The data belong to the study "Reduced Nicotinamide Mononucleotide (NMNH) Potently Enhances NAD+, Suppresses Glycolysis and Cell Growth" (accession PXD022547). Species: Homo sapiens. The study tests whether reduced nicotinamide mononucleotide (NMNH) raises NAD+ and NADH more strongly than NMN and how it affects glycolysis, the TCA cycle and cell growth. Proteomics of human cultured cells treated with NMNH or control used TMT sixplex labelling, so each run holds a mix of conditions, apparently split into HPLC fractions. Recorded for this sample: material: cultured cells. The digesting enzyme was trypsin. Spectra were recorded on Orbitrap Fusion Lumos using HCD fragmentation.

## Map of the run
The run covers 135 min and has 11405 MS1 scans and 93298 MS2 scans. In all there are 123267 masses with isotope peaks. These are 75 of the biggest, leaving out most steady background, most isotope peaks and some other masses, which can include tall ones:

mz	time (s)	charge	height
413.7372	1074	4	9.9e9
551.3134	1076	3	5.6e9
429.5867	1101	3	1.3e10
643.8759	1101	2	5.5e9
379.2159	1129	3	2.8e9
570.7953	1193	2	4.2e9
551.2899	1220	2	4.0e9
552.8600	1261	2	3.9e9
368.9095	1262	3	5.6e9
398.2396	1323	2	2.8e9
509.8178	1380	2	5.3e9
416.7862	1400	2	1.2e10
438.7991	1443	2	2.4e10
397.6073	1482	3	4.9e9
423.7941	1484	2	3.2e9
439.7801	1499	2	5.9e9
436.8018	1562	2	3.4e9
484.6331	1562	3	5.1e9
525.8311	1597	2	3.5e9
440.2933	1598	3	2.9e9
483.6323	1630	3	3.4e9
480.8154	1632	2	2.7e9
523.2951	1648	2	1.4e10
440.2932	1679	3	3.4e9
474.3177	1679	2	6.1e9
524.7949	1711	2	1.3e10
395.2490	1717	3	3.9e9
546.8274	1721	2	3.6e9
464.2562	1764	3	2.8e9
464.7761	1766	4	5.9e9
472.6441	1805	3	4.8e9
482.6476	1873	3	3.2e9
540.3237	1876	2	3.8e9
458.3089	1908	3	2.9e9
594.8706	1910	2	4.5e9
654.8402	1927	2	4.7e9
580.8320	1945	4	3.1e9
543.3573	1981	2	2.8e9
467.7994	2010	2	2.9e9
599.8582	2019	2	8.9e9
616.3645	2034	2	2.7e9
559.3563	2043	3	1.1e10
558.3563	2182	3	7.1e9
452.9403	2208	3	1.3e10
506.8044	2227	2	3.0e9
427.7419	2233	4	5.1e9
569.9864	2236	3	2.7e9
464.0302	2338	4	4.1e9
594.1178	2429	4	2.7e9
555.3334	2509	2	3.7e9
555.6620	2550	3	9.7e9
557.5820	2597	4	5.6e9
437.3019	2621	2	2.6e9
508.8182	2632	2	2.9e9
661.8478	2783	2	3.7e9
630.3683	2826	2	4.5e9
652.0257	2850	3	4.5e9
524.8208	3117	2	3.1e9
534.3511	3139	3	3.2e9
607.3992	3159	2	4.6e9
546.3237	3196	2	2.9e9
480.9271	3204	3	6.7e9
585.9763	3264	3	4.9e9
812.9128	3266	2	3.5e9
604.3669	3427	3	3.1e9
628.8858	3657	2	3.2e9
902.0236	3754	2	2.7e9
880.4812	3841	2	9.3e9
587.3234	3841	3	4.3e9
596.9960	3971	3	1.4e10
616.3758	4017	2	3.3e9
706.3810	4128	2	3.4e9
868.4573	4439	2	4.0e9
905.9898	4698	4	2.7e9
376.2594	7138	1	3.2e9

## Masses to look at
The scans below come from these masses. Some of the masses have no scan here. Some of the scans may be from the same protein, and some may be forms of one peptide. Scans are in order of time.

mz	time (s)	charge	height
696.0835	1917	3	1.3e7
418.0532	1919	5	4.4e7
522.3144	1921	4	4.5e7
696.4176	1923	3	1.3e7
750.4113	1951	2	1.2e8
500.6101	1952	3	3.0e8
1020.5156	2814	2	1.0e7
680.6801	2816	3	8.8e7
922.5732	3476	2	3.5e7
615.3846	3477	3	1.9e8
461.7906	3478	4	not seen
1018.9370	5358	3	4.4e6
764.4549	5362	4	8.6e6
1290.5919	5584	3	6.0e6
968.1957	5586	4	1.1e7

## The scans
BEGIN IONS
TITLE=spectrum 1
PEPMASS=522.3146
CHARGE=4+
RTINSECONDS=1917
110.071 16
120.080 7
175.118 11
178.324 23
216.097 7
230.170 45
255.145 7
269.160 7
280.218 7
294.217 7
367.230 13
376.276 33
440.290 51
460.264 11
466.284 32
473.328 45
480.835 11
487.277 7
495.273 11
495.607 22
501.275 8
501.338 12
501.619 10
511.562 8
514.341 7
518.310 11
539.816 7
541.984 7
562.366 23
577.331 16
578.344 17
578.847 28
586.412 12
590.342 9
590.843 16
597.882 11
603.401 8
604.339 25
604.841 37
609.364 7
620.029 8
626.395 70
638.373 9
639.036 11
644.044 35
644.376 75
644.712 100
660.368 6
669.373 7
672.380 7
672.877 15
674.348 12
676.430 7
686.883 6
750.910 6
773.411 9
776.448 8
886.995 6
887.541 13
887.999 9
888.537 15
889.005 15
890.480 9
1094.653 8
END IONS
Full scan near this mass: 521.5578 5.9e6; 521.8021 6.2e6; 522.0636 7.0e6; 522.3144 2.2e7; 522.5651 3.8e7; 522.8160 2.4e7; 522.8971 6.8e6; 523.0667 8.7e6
First choice: (tmt)-K(tmt)QTDFEHRIPK(tmt)
Match probability: 99%
Also possible: none
Matched peaks: 110.071 = immonium H, 120.080 = immonium F, 230.170 = tag ion, 294.217 = b1++, 376.276 = y1, 440.290 = y5++, 466.284 = b4++, 473.328 = y2, 539.816 = b5++, 578.344 = y7++, 586.412 = y3, 604.339 = b6++, 604.841 = b6++ M+1

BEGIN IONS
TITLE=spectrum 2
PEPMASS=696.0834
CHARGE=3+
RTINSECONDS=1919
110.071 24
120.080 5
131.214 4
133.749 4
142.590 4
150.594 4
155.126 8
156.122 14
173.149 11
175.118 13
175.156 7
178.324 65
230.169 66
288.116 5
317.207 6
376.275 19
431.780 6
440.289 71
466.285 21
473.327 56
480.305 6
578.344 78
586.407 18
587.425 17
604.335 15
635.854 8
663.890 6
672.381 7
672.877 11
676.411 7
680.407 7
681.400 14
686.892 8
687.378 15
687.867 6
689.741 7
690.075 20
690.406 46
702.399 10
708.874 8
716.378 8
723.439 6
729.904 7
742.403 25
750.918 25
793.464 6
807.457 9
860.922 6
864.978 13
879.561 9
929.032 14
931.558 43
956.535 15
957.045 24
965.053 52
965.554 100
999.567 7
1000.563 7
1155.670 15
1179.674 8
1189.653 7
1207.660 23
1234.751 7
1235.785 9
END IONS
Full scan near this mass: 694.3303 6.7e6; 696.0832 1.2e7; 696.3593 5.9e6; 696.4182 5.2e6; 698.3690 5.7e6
The same neutral mass as scan 1, in a different charge state and at about the same time. The peaks in common include scan 1's b4++, b6++, y1, y2, y3, y5++ and y7++.
First choice: (tmt)-K(tmt)QTDFEHRIPK(tmt)
Match probability: 99%
Also possible: none
Matched peaks: 110.071 = immonium H, 120.080 = immonium F, 230.169 = tag ion, 376.275 = y1, 431.780 = y5-NH3++, 440.289 = y5++, 466.285 = b4++, 473.327 = y2, 578.344 = y7++, 586.407 = y3, 587.425 = b1, 604.335 = b6++, 635.854 = y8++, 672.877 = b7++, 690.075 = precursor-H2O+++, 690.406 = precursor-NH3+++, 742.403 = b8-NH3++, 750.918 = b8++, 807.457 = b9++, 879.561 = y5, 931.558 = b4, 1155.670 = y7, 1179.674 = a6, 1189.653 = b6-H2O, 1207.660 = b6

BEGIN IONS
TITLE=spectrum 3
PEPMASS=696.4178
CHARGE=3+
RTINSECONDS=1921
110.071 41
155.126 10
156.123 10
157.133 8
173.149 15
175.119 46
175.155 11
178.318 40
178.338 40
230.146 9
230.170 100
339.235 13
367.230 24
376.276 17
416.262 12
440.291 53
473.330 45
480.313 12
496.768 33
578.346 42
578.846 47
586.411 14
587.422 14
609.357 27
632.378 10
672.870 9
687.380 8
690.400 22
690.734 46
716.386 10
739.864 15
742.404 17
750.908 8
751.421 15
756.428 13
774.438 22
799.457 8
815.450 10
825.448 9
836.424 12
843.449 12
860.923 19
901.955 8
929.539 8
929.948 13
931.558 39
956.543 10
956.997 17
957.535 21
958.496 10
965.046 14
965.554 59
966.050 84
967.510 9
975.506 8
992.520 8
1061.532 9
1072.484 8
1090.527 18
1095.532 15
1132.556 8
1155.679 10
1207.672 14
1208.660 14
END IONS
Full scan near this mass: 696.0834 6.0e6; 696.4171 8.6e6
First choice: (tmt)-K(tmt)QTDFEHRIPK(tmt) with an M+1 precursor
Match probability: 99%
Also possible: none
Matched peaks: 110.071 = immonium H, 230.170 = tag ion, 376.276 = y1, 440.291 = y5++, 473.330 = y2, 578.346 = y7++, 578.846 = y7++ M+1, 586.411 = y3, 587.422 = b1, 672.870 = b7++, 690.400 = precursor-NH3+++, 690.734 = precursor-NH3+++ M+1, 742.404 = b8-NH3++, 750.908 = b8++, 931.558 = b4, 1155.679 = y7, 1207.672 = b6

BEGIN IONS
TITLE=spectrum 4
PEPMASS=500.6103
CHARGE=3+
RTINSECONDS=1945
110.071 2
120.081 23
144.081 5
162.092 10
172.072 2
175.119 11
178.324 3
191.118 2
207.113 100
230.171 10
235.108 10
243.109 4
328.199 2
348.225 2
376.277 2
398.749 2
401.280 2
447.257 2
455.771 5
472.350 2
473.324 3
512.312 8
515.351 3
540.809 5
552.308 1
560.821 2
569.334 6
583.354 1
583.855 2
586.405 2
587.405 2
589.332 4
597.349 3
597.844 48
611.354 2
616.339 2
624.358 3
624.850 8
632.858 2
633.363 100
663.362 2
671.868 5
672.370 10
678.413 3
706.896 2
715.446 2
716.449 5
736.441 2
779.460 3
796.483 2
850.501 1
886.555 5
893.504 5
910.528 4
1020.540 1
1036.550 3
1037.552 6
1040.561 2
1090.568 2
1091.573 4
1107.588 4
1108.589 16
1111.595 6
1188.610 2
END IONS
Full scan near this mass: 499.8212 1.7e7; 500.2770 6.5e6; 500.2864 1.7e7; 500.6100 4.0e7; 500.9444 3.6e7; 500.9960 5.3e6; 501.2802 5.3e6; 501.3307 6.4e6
First choice: SFAGNLNTYK(tmt)R
Match probability: 99%
Also possible: none
Matched peaks: 120.081 = immonium F, 172.072 = internal GN, 175.119 = y1, 207.113 = a2, 230.171 = tag ion, 235.108 = b2, 243.109 = internal AGN, 348.225 = y3++, 398.749 = y4++, 447.257 = y5-NH3++, 455.771 = y5++, 512.312 = y6++, 515.351 = y2-NH3, 560.821 = y7-NH3++, 569.334 = y7++, 589.332 = y8-NH3++, 597.844 = y8++, 624.358 = y9-H2O++, 624.850 = y9-NH3++, 633.363 = y9++, 663.362 = b10++, 678.413 = y3-NH3, 706.896 = y10++, 779.460 = y4-NH3, 796.483 = y4, 893.504 = y5-NH3, 910.528 = y5

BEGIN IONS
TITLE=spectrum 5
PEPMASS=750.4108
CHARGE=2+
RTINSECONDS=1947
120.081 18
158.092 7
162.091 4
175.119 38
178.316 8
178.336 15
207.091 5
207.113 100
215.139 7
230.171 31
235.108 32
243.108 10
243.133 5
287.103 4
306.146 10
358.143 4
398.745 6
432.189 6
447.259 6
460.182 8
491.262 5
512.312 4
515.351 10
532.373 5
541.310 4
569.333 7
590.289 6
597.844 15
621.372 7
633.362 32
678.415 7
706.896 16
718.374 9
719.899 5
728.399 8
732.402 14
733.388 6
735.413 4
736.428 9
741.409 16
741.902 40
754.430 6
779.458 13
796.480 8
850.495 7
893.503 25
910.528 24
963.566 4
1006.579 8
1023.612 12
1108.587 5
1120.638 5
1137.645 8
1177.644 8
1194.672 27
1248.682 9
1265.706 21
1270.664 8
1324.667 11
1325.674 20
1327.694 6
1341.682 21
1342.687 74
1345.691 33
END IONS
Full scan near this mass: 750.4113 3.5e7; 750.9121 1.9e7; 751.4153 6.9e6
The same neutral mass as scan 4, in a different charge state and at about the same time. Recurring here: that scan's y1, y4, y5, y6++, y7++, y8++, y9++ and y10++.
First choice: SFAGNLNTYK(tmt)R
Match probability: 99%
Also possible: none
Matched peaks: 120.081 = immonium F, 158.092 = y1-NH3, 175.119 = y1, 207.113 = a2, 230.171 = tag ion, 235.108 = b2, 243.108 = internal AGN, 306.146 = b3, 447.259 = y5-NH3++, 460.182 = b5-NH3, 512.312 = y6++, 515.351 = y2-NH3, 532.373 = y2, 569.333 = y7++, 590.289 = b6, 597.844 = y8++, 633.362 = y9++, 678.415 = y3-NH3, 706.896 = y10++, 741.409 = precursor-H2O++, 741.902 = precursor-NH3++, 779.458 = y4-NH3, 796.480 = y4, 893.503 = y5-NH3, 910.528 = y5, 1006.579 = y6-NH3, 1023.612 = y6, 1120.638 = y7-NH3, 1137.645 = y7, 1177.644 = y8-NH3, 1194.672 = y8, 1248.682 = y9-NH3, 1265.706 = y9

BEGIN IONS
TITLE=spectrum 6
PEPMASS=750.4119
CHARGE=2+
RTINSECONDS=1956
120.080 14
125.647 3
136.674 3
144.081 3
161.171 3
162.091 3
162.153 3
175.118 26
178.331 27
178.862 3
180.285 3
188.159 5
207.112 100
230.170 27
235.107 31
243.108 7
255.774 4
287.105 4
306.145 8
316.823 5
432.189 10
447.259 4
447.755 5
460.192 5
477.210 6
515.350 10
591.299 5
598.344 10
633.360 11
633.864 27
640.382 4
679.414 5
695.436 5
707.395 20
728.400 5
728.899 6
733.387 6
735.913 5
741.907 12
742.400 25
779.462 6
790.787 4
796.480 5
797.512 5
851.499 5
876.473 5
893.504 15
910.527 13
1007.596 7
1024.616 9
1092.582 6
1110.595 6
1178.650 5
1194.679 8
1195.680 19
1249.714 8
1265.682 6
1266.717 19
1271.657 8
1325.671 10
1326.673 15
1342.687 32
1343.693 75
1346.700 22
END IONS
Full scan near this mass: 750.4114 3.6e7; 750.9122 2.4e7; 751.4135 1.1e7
Same neutral mass as scan 4, in a different charge state and at about the same time. Recurring here: scan 4's b2, y1, y4, y5 and y9++.
First choice: SFAGNLNTYK(tmt)R
Match probability: 99%
Also possible: none
Matched peaks: 120.080 = immonium F, 175.118 = y1, 207.112 = a2, 230.170 = tag ion, 235.107 = b2, 243.108 = internal AGN, 306.145 = b3, 447.259 = y5-NH3++, 477.210 = b5, 515.350 = y2-NH3, 633.360 = y9++, 695.436 = y3, 779.462 = y4-NH3, 796.480 = y4, 893.504 = y5-NH3, 910.527 = y5, 1194.679 = y8

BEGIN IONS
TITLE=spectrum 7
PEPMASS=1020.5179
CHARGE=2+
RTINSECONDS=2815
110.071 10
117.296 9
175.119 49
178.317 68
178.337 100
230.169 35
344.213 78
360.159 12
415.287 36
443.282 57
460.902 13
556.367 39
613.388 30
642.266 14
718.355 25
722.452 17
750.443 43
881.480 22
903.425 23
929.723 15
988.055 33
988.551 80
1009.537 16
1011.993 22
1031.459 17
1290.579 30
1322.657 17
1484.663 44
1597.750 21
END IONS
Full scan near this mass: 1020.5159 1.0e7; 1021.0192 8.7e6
First choice: (tmt)-NVLGHMQQGGAPSPFDR
Match probability: 99%
Also possible: none
Matched peaks: 110.071 = immonium H, 175.119 = y1, 230.169 = tag ion, 344.213 = b1, 415.287 = a2, 443.282 = b2, 556.367 = b3, 613.388 = b4, 718.355 = y6, 722.452 = a5, 750.443 = b5, 881.480 = b6, 903.425 = y9, 1009.537 = b7, 1011.993 = precursor-NH3++, 1290.579 = y12, 1484.663 = y14, 1597.750 = y15

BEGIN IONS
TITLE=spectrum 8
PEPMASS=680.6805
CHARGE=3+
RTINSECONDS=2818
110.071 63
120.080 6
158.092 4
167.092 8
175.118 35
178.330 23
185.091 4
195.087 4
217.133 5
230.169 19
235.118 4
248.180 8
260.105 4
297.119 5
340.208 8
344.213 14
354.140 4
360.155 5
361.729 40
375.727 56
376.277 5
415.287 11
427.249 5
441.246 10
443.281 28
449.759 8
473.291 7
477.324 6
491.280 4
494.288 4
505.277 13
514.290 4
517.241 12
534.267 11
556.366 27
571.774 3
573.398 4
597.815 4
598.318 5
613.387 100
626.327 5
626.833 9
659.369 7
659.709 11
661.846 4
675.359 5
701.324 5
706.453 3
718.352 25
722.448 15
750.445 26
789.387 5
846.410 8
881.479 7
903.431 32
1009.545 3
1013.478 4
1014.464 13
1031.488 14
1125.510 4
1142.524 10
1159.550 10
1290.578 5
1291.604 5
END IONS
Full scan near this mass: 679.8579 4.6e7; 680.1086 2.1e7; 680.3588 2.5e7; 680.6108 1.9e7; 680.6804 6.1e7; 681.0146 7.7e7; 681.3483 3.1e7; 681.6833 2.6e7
Same neutral mass as scan 7, at another charge and at about the same time. The peaks in common include that scan's b4, b5, b6, b7, y1, y6, y9 and y12.
First choice: (tmt)-NVLGHMQQGGAPSPFDR
Match probability: 99%
Also possible: none
Matched peaks: 110.071 = immonium H, 120.080 = immonium F, 158.092 = y1-NH3, 167.092 = internal GH-CO, 175.118 = y1, 185.091 = internal PS, 195.087 = internal GH, 230.169 = tag ion, 260.105 = internal MQ, 344.213 = b1, 360.155 = internal PFD, 375.727 = b5++, 415.287 = a2, 441.246 = b6++, 443.281 = b2, 505.277 = b7++, 517.241 = y4-NH3, 534.267 = y4, 556.366 = b3, 597.815 = b9++, 598.318 = b9++ M+1, 613.387 = b4, 626.327 = b10++, 661.846 = b11++, 701.324 = y6-NH3, 718.352 = y6, 722.448 = a5, 750.445 = b5, 789.387 = y7, 846.410 = y8, 881.479 = b6, 903.431 = y9, 1009.545 = b7, 1013.478 = y10-H2O, 1014.464 = y10-NH3, 1031.488 = y10, 1142.524 = y11-NH3, 1159.550 = y11, 1290.578 = y12

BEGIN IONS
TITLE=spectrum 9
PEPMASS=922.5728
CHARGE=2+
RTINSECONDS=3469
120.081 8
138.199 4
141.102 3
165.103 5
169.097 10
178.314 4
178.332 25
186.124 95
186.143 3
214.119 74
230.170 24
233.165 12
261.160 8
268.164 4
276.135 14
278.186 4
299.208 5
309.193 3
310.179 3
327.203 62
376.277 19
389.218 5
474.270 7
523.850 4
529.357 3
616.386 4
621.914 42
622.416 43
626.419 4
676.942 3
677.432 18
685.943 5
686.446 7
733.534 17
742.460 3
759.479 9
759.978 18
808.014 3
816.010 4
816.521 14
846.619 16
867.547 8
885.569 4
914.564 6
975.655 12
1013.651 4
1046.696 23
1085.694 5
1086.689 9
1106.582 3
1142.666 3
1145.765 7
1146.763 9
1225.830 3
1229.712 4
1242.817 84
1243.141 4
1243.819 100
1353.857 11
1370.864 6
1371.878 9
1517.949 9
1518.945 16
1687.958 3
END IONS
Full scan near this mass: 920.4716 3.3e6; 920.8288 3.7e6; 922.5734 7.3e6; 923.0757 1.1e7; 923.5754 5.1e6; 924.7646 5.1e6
First choice: NVIFQPVAELK(tmt)K(tmt)
Match probability: 99%
Also possible: none
Matched peaks: 120.081 = immonium F, 186.124 = a2, 214.119 = b2, 230.170 = tag ion, 233.165 = internal IF-CO, 261.160 = internal IF, 268.164 = internal PVA, 276.135 = internal FQ, 299.208 = a3, 309.193 = b3-H2O, 310.179 = b3-NH3, 327.203 = b3, 376.277 = y1, 389.218 = internal IFQ, 474.270 = b4, 621.914 = y7++, 622.416 = y7++ M+1, 676.942 = y8-H2O++, 677.432 = y8-NH3++, 685.943 = y8++, 686.446 = y8++ M+1, 733.534 = y2, 759.479 = y9++, 816.010 = y10++, 846.619 = y3, 867.547 = internal PVAELK(tmt), 975.655 = y4, 1046.696 = y5, 1145.765 = y6, 1146.763 = y6 M+1, 1242.817 = y7, 1243.819 = y7 M+1, 1353.857 = y8-NH3, 1370.864 = y8, 1371.878 = y8 M+1, 1517.949 = y9, 1518.945 = y9 M+1

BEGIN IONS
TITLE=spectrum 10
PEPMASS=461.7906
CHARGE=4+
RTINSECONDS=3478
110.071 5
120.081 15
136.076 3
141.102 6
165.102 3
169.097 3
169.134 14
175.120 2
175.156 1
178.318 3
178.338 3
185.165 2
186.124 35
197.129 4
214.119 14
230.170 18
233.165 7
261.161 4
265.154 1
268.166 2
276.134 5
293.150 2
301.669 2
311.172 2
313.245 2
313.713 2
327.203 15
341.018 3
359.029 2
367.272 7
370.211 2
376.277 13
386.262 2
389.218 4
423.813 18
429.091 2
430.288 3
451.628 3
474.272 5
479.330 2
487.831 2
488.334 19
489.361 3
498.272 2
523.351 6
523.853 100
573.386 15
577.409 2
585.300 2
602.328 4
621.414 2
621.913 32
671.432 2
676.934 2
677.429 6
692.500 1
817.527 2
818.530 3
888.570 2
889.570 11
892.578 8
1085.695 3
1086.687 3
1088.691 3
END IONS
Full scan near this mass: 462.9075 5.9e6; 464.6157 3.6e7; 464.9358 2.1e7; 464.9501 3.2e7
Same neutral mass as scan 9, in a different charge state and at about the same time. The peaks in common include that scan's b2, b3, b4, y1 and y7++.
First choice: NVIFQPVAELK(tmt)K(tmt)
Match probability: 99%
Also possible: none
Matched peaks: 120.081 = immonium F, 169.134 = internal PV-CO, 186.124 = a2, 197.129 = internal PV, 214.119 = b2, 230.170 = tag ion, 233.165 = internal IF-CO, 261.161 = internal IF, 268.166 = internal PVA, 276.134 = internal FQ, 327.203 = b3, 367.272 = y2++, 376.277 = y1, 389.218 = internal IFQ, 423.813 = y3++, 474.272 = b4, 479.330 = y4-H2O++, 488.334 = y4++, 523.853 = y5++, 573.386 = y6++, 585.300 = b5-NH3, 602.328 = b5, 621.913 = y7++, 671.432 = internal AELK(tmt), 676.934 = y8-H2O++, 677.429 = y8-NH3++

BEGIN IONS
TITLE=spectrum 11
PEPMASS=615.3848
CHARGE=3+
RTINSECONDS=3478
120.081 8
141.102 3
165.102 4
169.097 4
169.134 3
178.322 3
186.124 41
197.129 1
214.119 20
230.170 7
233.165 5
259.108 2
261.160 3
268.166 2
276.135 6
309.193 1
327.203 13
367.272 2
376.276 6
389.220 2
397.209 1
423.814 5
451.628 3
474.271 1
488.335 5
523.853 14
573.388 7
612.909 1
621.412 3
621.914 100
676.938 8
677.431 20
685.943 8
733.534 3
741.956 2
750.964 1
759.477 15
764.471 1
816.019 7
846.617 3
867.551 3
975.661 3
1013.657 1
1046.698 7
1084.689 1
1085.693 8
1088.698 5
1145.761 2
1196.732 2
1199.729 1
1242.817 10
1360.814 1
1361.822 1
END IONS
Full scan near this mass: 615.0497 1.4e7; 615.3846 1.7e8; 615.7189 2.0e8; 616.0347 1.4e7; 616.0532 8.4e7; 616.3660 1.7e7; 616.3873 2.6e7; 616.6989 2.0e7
Same neutral mass as scan 10, at another charge and at about the same time. Shared peaks include scan 10's b4, y1, y2++, y3++, y4++, y5++, y6++ and y7++.
First choice: NVIFQPVAELK(tmt)K(tmt)
Match probability: 99%
Also possible: none
Matched peaks: 120.081 = immonium F, 169.134 = internal PV-CO, 186.124 = a2, 197.129 = internal PV, 214.119 = b2, 230.170 = tag ion, 233.165 = internal IF-CO, 261.160 = internal IF, 268.166 = internal PVA, 276.135 = internal FQ, 309.193 = b3-H2O, 327.203 = b3, 367.272 = y2++, 376.276 = y1, 389.220 = internal IFQ, 397.209 = internal PVAE, 423.814 = y3++, 474.271 = b4, 488.335 = y4++, 523.853 = y5++, 573.388 = y6++, 612.909 = y7-H2O++, 621.914 = y7++, 676.938 = y8-H2O++, 677.431 = y8-NH3++, 685.943 = y8++, 733.534 = y2, 750.964 = y9-NH3++, 759.477 = y9++, 816.019 = y10++, 846.617 = y3, 867.551 = internal PVAELK(tmt), 975.661 = y4, 1046.698 = y5, 1145.761 = y6, 1242.817 = y7

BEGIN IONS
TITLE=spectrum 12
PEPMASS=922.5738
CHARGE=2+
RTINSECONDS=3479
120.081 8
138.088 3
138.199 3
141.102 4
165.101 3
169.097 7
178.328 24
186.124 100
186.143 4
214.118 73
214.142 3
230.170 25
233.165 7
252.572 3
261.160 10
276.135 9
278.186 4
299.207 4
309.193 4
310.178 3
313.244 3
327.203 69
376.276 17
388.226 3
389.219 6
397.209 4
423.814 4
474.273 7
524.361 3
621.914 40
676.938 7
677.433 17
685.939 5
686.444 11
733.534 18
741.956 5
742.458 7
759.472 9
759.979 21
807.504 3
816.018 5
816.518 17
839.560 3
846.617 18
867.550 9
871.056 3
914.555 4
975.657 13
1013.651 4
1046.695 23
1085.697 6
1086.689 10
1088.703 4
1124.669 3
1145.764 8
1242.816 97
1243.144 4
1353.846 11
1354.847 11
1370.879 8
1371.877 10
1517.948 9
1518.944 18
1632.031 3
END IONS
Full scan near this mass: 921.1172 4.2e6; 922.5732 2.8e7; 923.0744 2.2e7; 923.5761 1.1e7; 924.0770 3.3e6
Same neutral mass as scan 10, at another charge and at about the same time. Shared peaks include scan 10's b2, b3, b4, y1 and y7++.
First choice: NVIFQPVAELK(tmt)K(tmt)
Match probability: 99%
Also possible: none
Matched peaks: 120.081 = immonium F, 186.124 = a2, 214.118 = b2, 230.170 = tag ion, 233.165 = internal IF-CO, 261.160 = internal IF, 276.135 = internal FQ, 299.207 = a3, 309.193 = b3-H2O, 310.178 = b3-NH3, 327.203 = b3, 376.276 = y1, 389.219 = internal IFQ, 397.209 = internal PVAE, 474.273 = b4, 621.914 = y7++, 676.938 = y8-H2O++, 677.433 = y8-NH3++, 685.939 = y8++, 733.534 = y2, 759.472 = y9++, 807.504 = y10-NH3++, 816.018 = y10++, 846.617 = y3, 867.550 = internal PVAELK(tmt), 975.657 = y4, 1046.695 = y5, 1145.764 = y6, 1242.816 = y7, 1353.846 = y8-NH3, 1354.847 = y8-NH3 M+1, 1370.879 = y8, 1371.877 = y8 M+1, 1517.948 = y9

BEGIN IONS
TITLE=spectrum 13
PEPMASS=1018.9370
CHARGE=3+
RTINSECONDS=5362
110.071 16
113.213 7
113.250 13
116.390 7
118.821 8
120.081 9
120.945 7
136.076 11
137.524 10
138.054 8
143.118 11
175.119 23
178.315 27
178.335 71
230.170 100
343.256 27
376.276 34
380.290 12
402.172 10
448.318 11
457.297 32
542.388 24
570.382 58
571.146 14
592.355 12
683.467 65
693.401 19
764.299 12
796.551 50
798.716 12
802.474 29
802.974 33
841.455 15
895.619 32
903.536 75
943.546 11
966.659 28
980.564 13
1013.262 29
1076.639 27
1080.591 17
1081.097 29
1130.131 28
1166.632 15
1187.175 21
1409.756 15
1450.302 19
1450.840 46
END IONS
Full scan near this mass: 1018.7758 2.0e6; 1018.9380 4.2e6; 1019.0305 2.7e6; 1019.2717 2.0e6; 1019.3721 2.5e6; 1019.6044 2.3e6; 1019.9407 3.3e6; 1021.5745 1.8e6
First choice: (tmt)-LNIIIVAEGAIDTQNK(tmt)PITSEK(tmt)
Match probability: 99%
Also possible: none
Matched peaks: 230.170 = tag ion, 343.256 = b1, 376.276 = y1, 457.297 = b2, 542.388 = a3, 570.382 = b3, 592.355 = y3, 683.467 = b4, 693.401 = y4, 796.551 = b5, 802.474 = y10++, 802.974 = y10++ M+1, 895.619 = b6, 903.536 = y6, 943.546 = y13-NH3++, 966.659 = b7, 980.564 = y14++, 1013.262 = precursor-NH3+++, 1076.639 = b16++, 1080.591 = y16++, 1081.097 = y16++ M+1, 1130.131 = y17++

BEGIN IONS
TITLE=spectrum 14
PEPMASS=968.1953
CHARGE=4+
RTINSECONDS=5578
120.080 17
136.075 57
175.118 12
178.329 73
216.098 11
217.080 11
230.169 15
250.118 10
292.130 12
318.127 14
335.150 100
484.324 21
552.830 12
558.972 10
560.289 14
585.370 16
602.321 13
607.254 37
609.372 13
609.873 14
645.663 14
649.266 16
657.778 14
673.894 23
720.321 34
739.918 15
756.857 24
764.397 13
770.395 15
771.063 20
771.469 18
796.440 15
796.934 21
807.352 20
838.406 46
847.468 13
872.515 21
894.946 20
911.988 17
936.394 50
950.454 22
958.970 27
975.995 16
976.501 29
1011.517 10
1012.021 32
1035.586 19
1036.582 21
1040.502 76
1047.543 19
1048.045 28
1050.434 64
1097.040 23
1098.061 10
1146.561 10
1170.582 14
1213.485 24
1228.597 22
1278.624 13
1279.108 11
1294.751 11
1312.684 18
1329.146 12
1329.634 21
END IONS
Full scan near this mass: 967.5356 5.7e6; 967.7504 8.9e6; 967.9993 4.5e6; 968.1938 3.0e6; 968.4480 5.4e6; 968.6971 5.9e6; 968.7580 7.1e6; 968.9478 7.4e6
First choice: (tmt)-NESC(cam)SENYTTDFIYQLYSEEGK(tmt)GVFDC(cam)R
Match probability: 99%
Also possible: none
Matched peaks: 120.080 = immonium F, 136.075 = immonium Y, 175.118 = y1, 217.080 = y3-NH3++, 230.169 = tag ion, 292.130 = internal YQ, 318.127 = y2-NH3, 335.150 = y2, 560.289 = b3, 720.321 = b4, 756.857 = y11++, 807.352 = b5, 838.406 = y12++, 894.946 = y13++, 936.394 = b6, 950.454 = y14-NH3++, 958.970 = y14++, 1040.502 = y15++, 1050.434 = b7, 1097.040 = y16++, 1170.582 = y17++, 1213.485 = b8, 1278.624 = y19++, 1329.146 = y20++

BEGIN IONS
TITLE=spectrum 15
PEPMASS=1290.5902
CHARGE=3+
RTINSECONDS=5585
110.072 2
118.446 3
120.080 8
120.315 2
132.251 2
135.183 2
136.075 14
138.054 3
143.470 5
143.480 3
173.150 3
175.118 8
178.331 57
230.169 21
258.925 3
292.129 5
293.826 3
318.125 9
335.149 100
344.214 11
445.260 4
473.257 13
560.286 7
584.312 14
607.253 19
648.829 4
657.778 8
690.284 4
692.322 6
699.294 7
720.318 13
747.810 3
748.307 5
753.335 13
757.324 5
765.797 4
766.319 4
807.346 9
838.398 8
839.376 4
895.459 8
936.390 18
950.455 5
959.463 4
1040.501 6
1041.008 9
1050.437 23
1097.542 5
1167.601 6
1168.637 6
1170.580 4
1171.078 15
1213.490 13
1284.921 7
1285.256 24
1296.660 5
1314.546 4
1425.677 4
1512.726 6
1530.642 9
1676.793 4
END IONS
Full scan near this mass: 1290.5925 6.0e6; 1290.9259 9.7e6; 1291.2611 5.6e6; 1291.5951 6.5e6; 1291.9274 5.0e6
The same neutral mass as scan 14, in a different charge state and at about the same time. The peaks in common include that scan's b6, b7, b8, y1, y2, y12++, y15++ and y17++.
First choice: (tmt)-NESC(cam)SENYTTDFIYQLYSEEGK(tmt)GVFDC(cam)R
Match probability: 99%
Also possible: none
Matched peaks: 120.080 = immonium F, 136.075 = immonium Y, 175.118 = y1, 230.169 = tag ion, 292.129 = internal YQ, 318.125 = y2-NH3, 335.149 = y2, 344.214 = b1, 445.260 = a2, 473.257 = b2, 560.286 = b3, 584.312 = y8++, 648.829 = y9++, 692.322 = a4, 720.318 = b4, 753.335 = y6, 807.346 = b5, 838.398 = y12++, 936.390 = b6, 950.455 = y14-NH3++, 1040.501 = y15++, 1041.008 = y15++ M+1, 1050.437 = b7, 1167.601 = y8, 1170.580 = y17++, 1213.490 = b8, 1284.921 = precursor-NH3+++, 1285.256 = precursor-NH3+++ M+1, 1296.660 = y9, 1314.546 = b9, 1425.677 = y10, 1512.726 = y11

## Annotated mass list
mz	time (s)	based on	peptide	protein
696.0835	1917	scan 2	(tmt)-K(tmt)QTDFEHRIPK(tmt)	PFKP
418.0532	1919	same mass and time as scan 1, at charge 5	(tmt)-K(tmt)QTDFEHRIPK(tmt)	PFKP
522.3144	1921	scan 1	(tmt)-K(tmt)QTDFEHRIPK(tmt)	PFKP
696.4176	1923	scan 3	(tmt)-K(tmt)QTDFEHRIPK(tmt) with an M+1 precursor	PFKP
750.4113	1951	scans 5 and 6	SFAGNLNTYK(tmt)R	PFKP
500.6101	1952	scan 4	SFAGNLNTYK(tmt)R	PFKP
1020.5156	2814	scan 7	(tmt)-NVLGHMQQGGAPSPFDR	PFKP
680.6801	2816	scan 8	(tmt)-NVLGHMQQGGAPSPFDR	PFKP
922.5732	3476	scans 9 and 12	NVIFQPVAELK(tmt)K(tmt)	PFKP
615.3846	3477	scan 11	NVIFQPVAELK(tmt)K(tmt)	PFKP
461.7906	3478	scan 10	NVIFQPVAELK(tmt)K(tmt)	PFKP
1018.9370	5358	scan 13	(tmt)-LNIIIVAEGAIDTQNK(tmt)PITSEK(tmt)	PFKP
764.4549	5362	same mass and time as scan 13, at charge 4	(tmt)-LNIIIVAEGAIDTQNK(tmt)PITSEK(tmt)	PFKP
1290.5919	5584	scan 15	(tmt)-NESC(cam)SENYTTDFIYQLYSEEGK(tmt)GVFDC(cam)R	PFKP
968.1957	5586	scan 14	(tmt)-NESC(cam)SENYTTDFIYQLYSEEGK(tmt)GVFDC(cam)R	PFKP

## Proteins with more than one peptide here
- Scans 1, 2, 3, 4, 5, 6, 7, 8, 9, 10, 11, 12, 13, 14 and 15: 6 peptides of ATP-dependent 6-phosphofructokinase, platelet type (PFKP, Q01813). These scans cover residues 266-287, 386-396, 638-665, 667-683 and 726-747 of its 784 residues.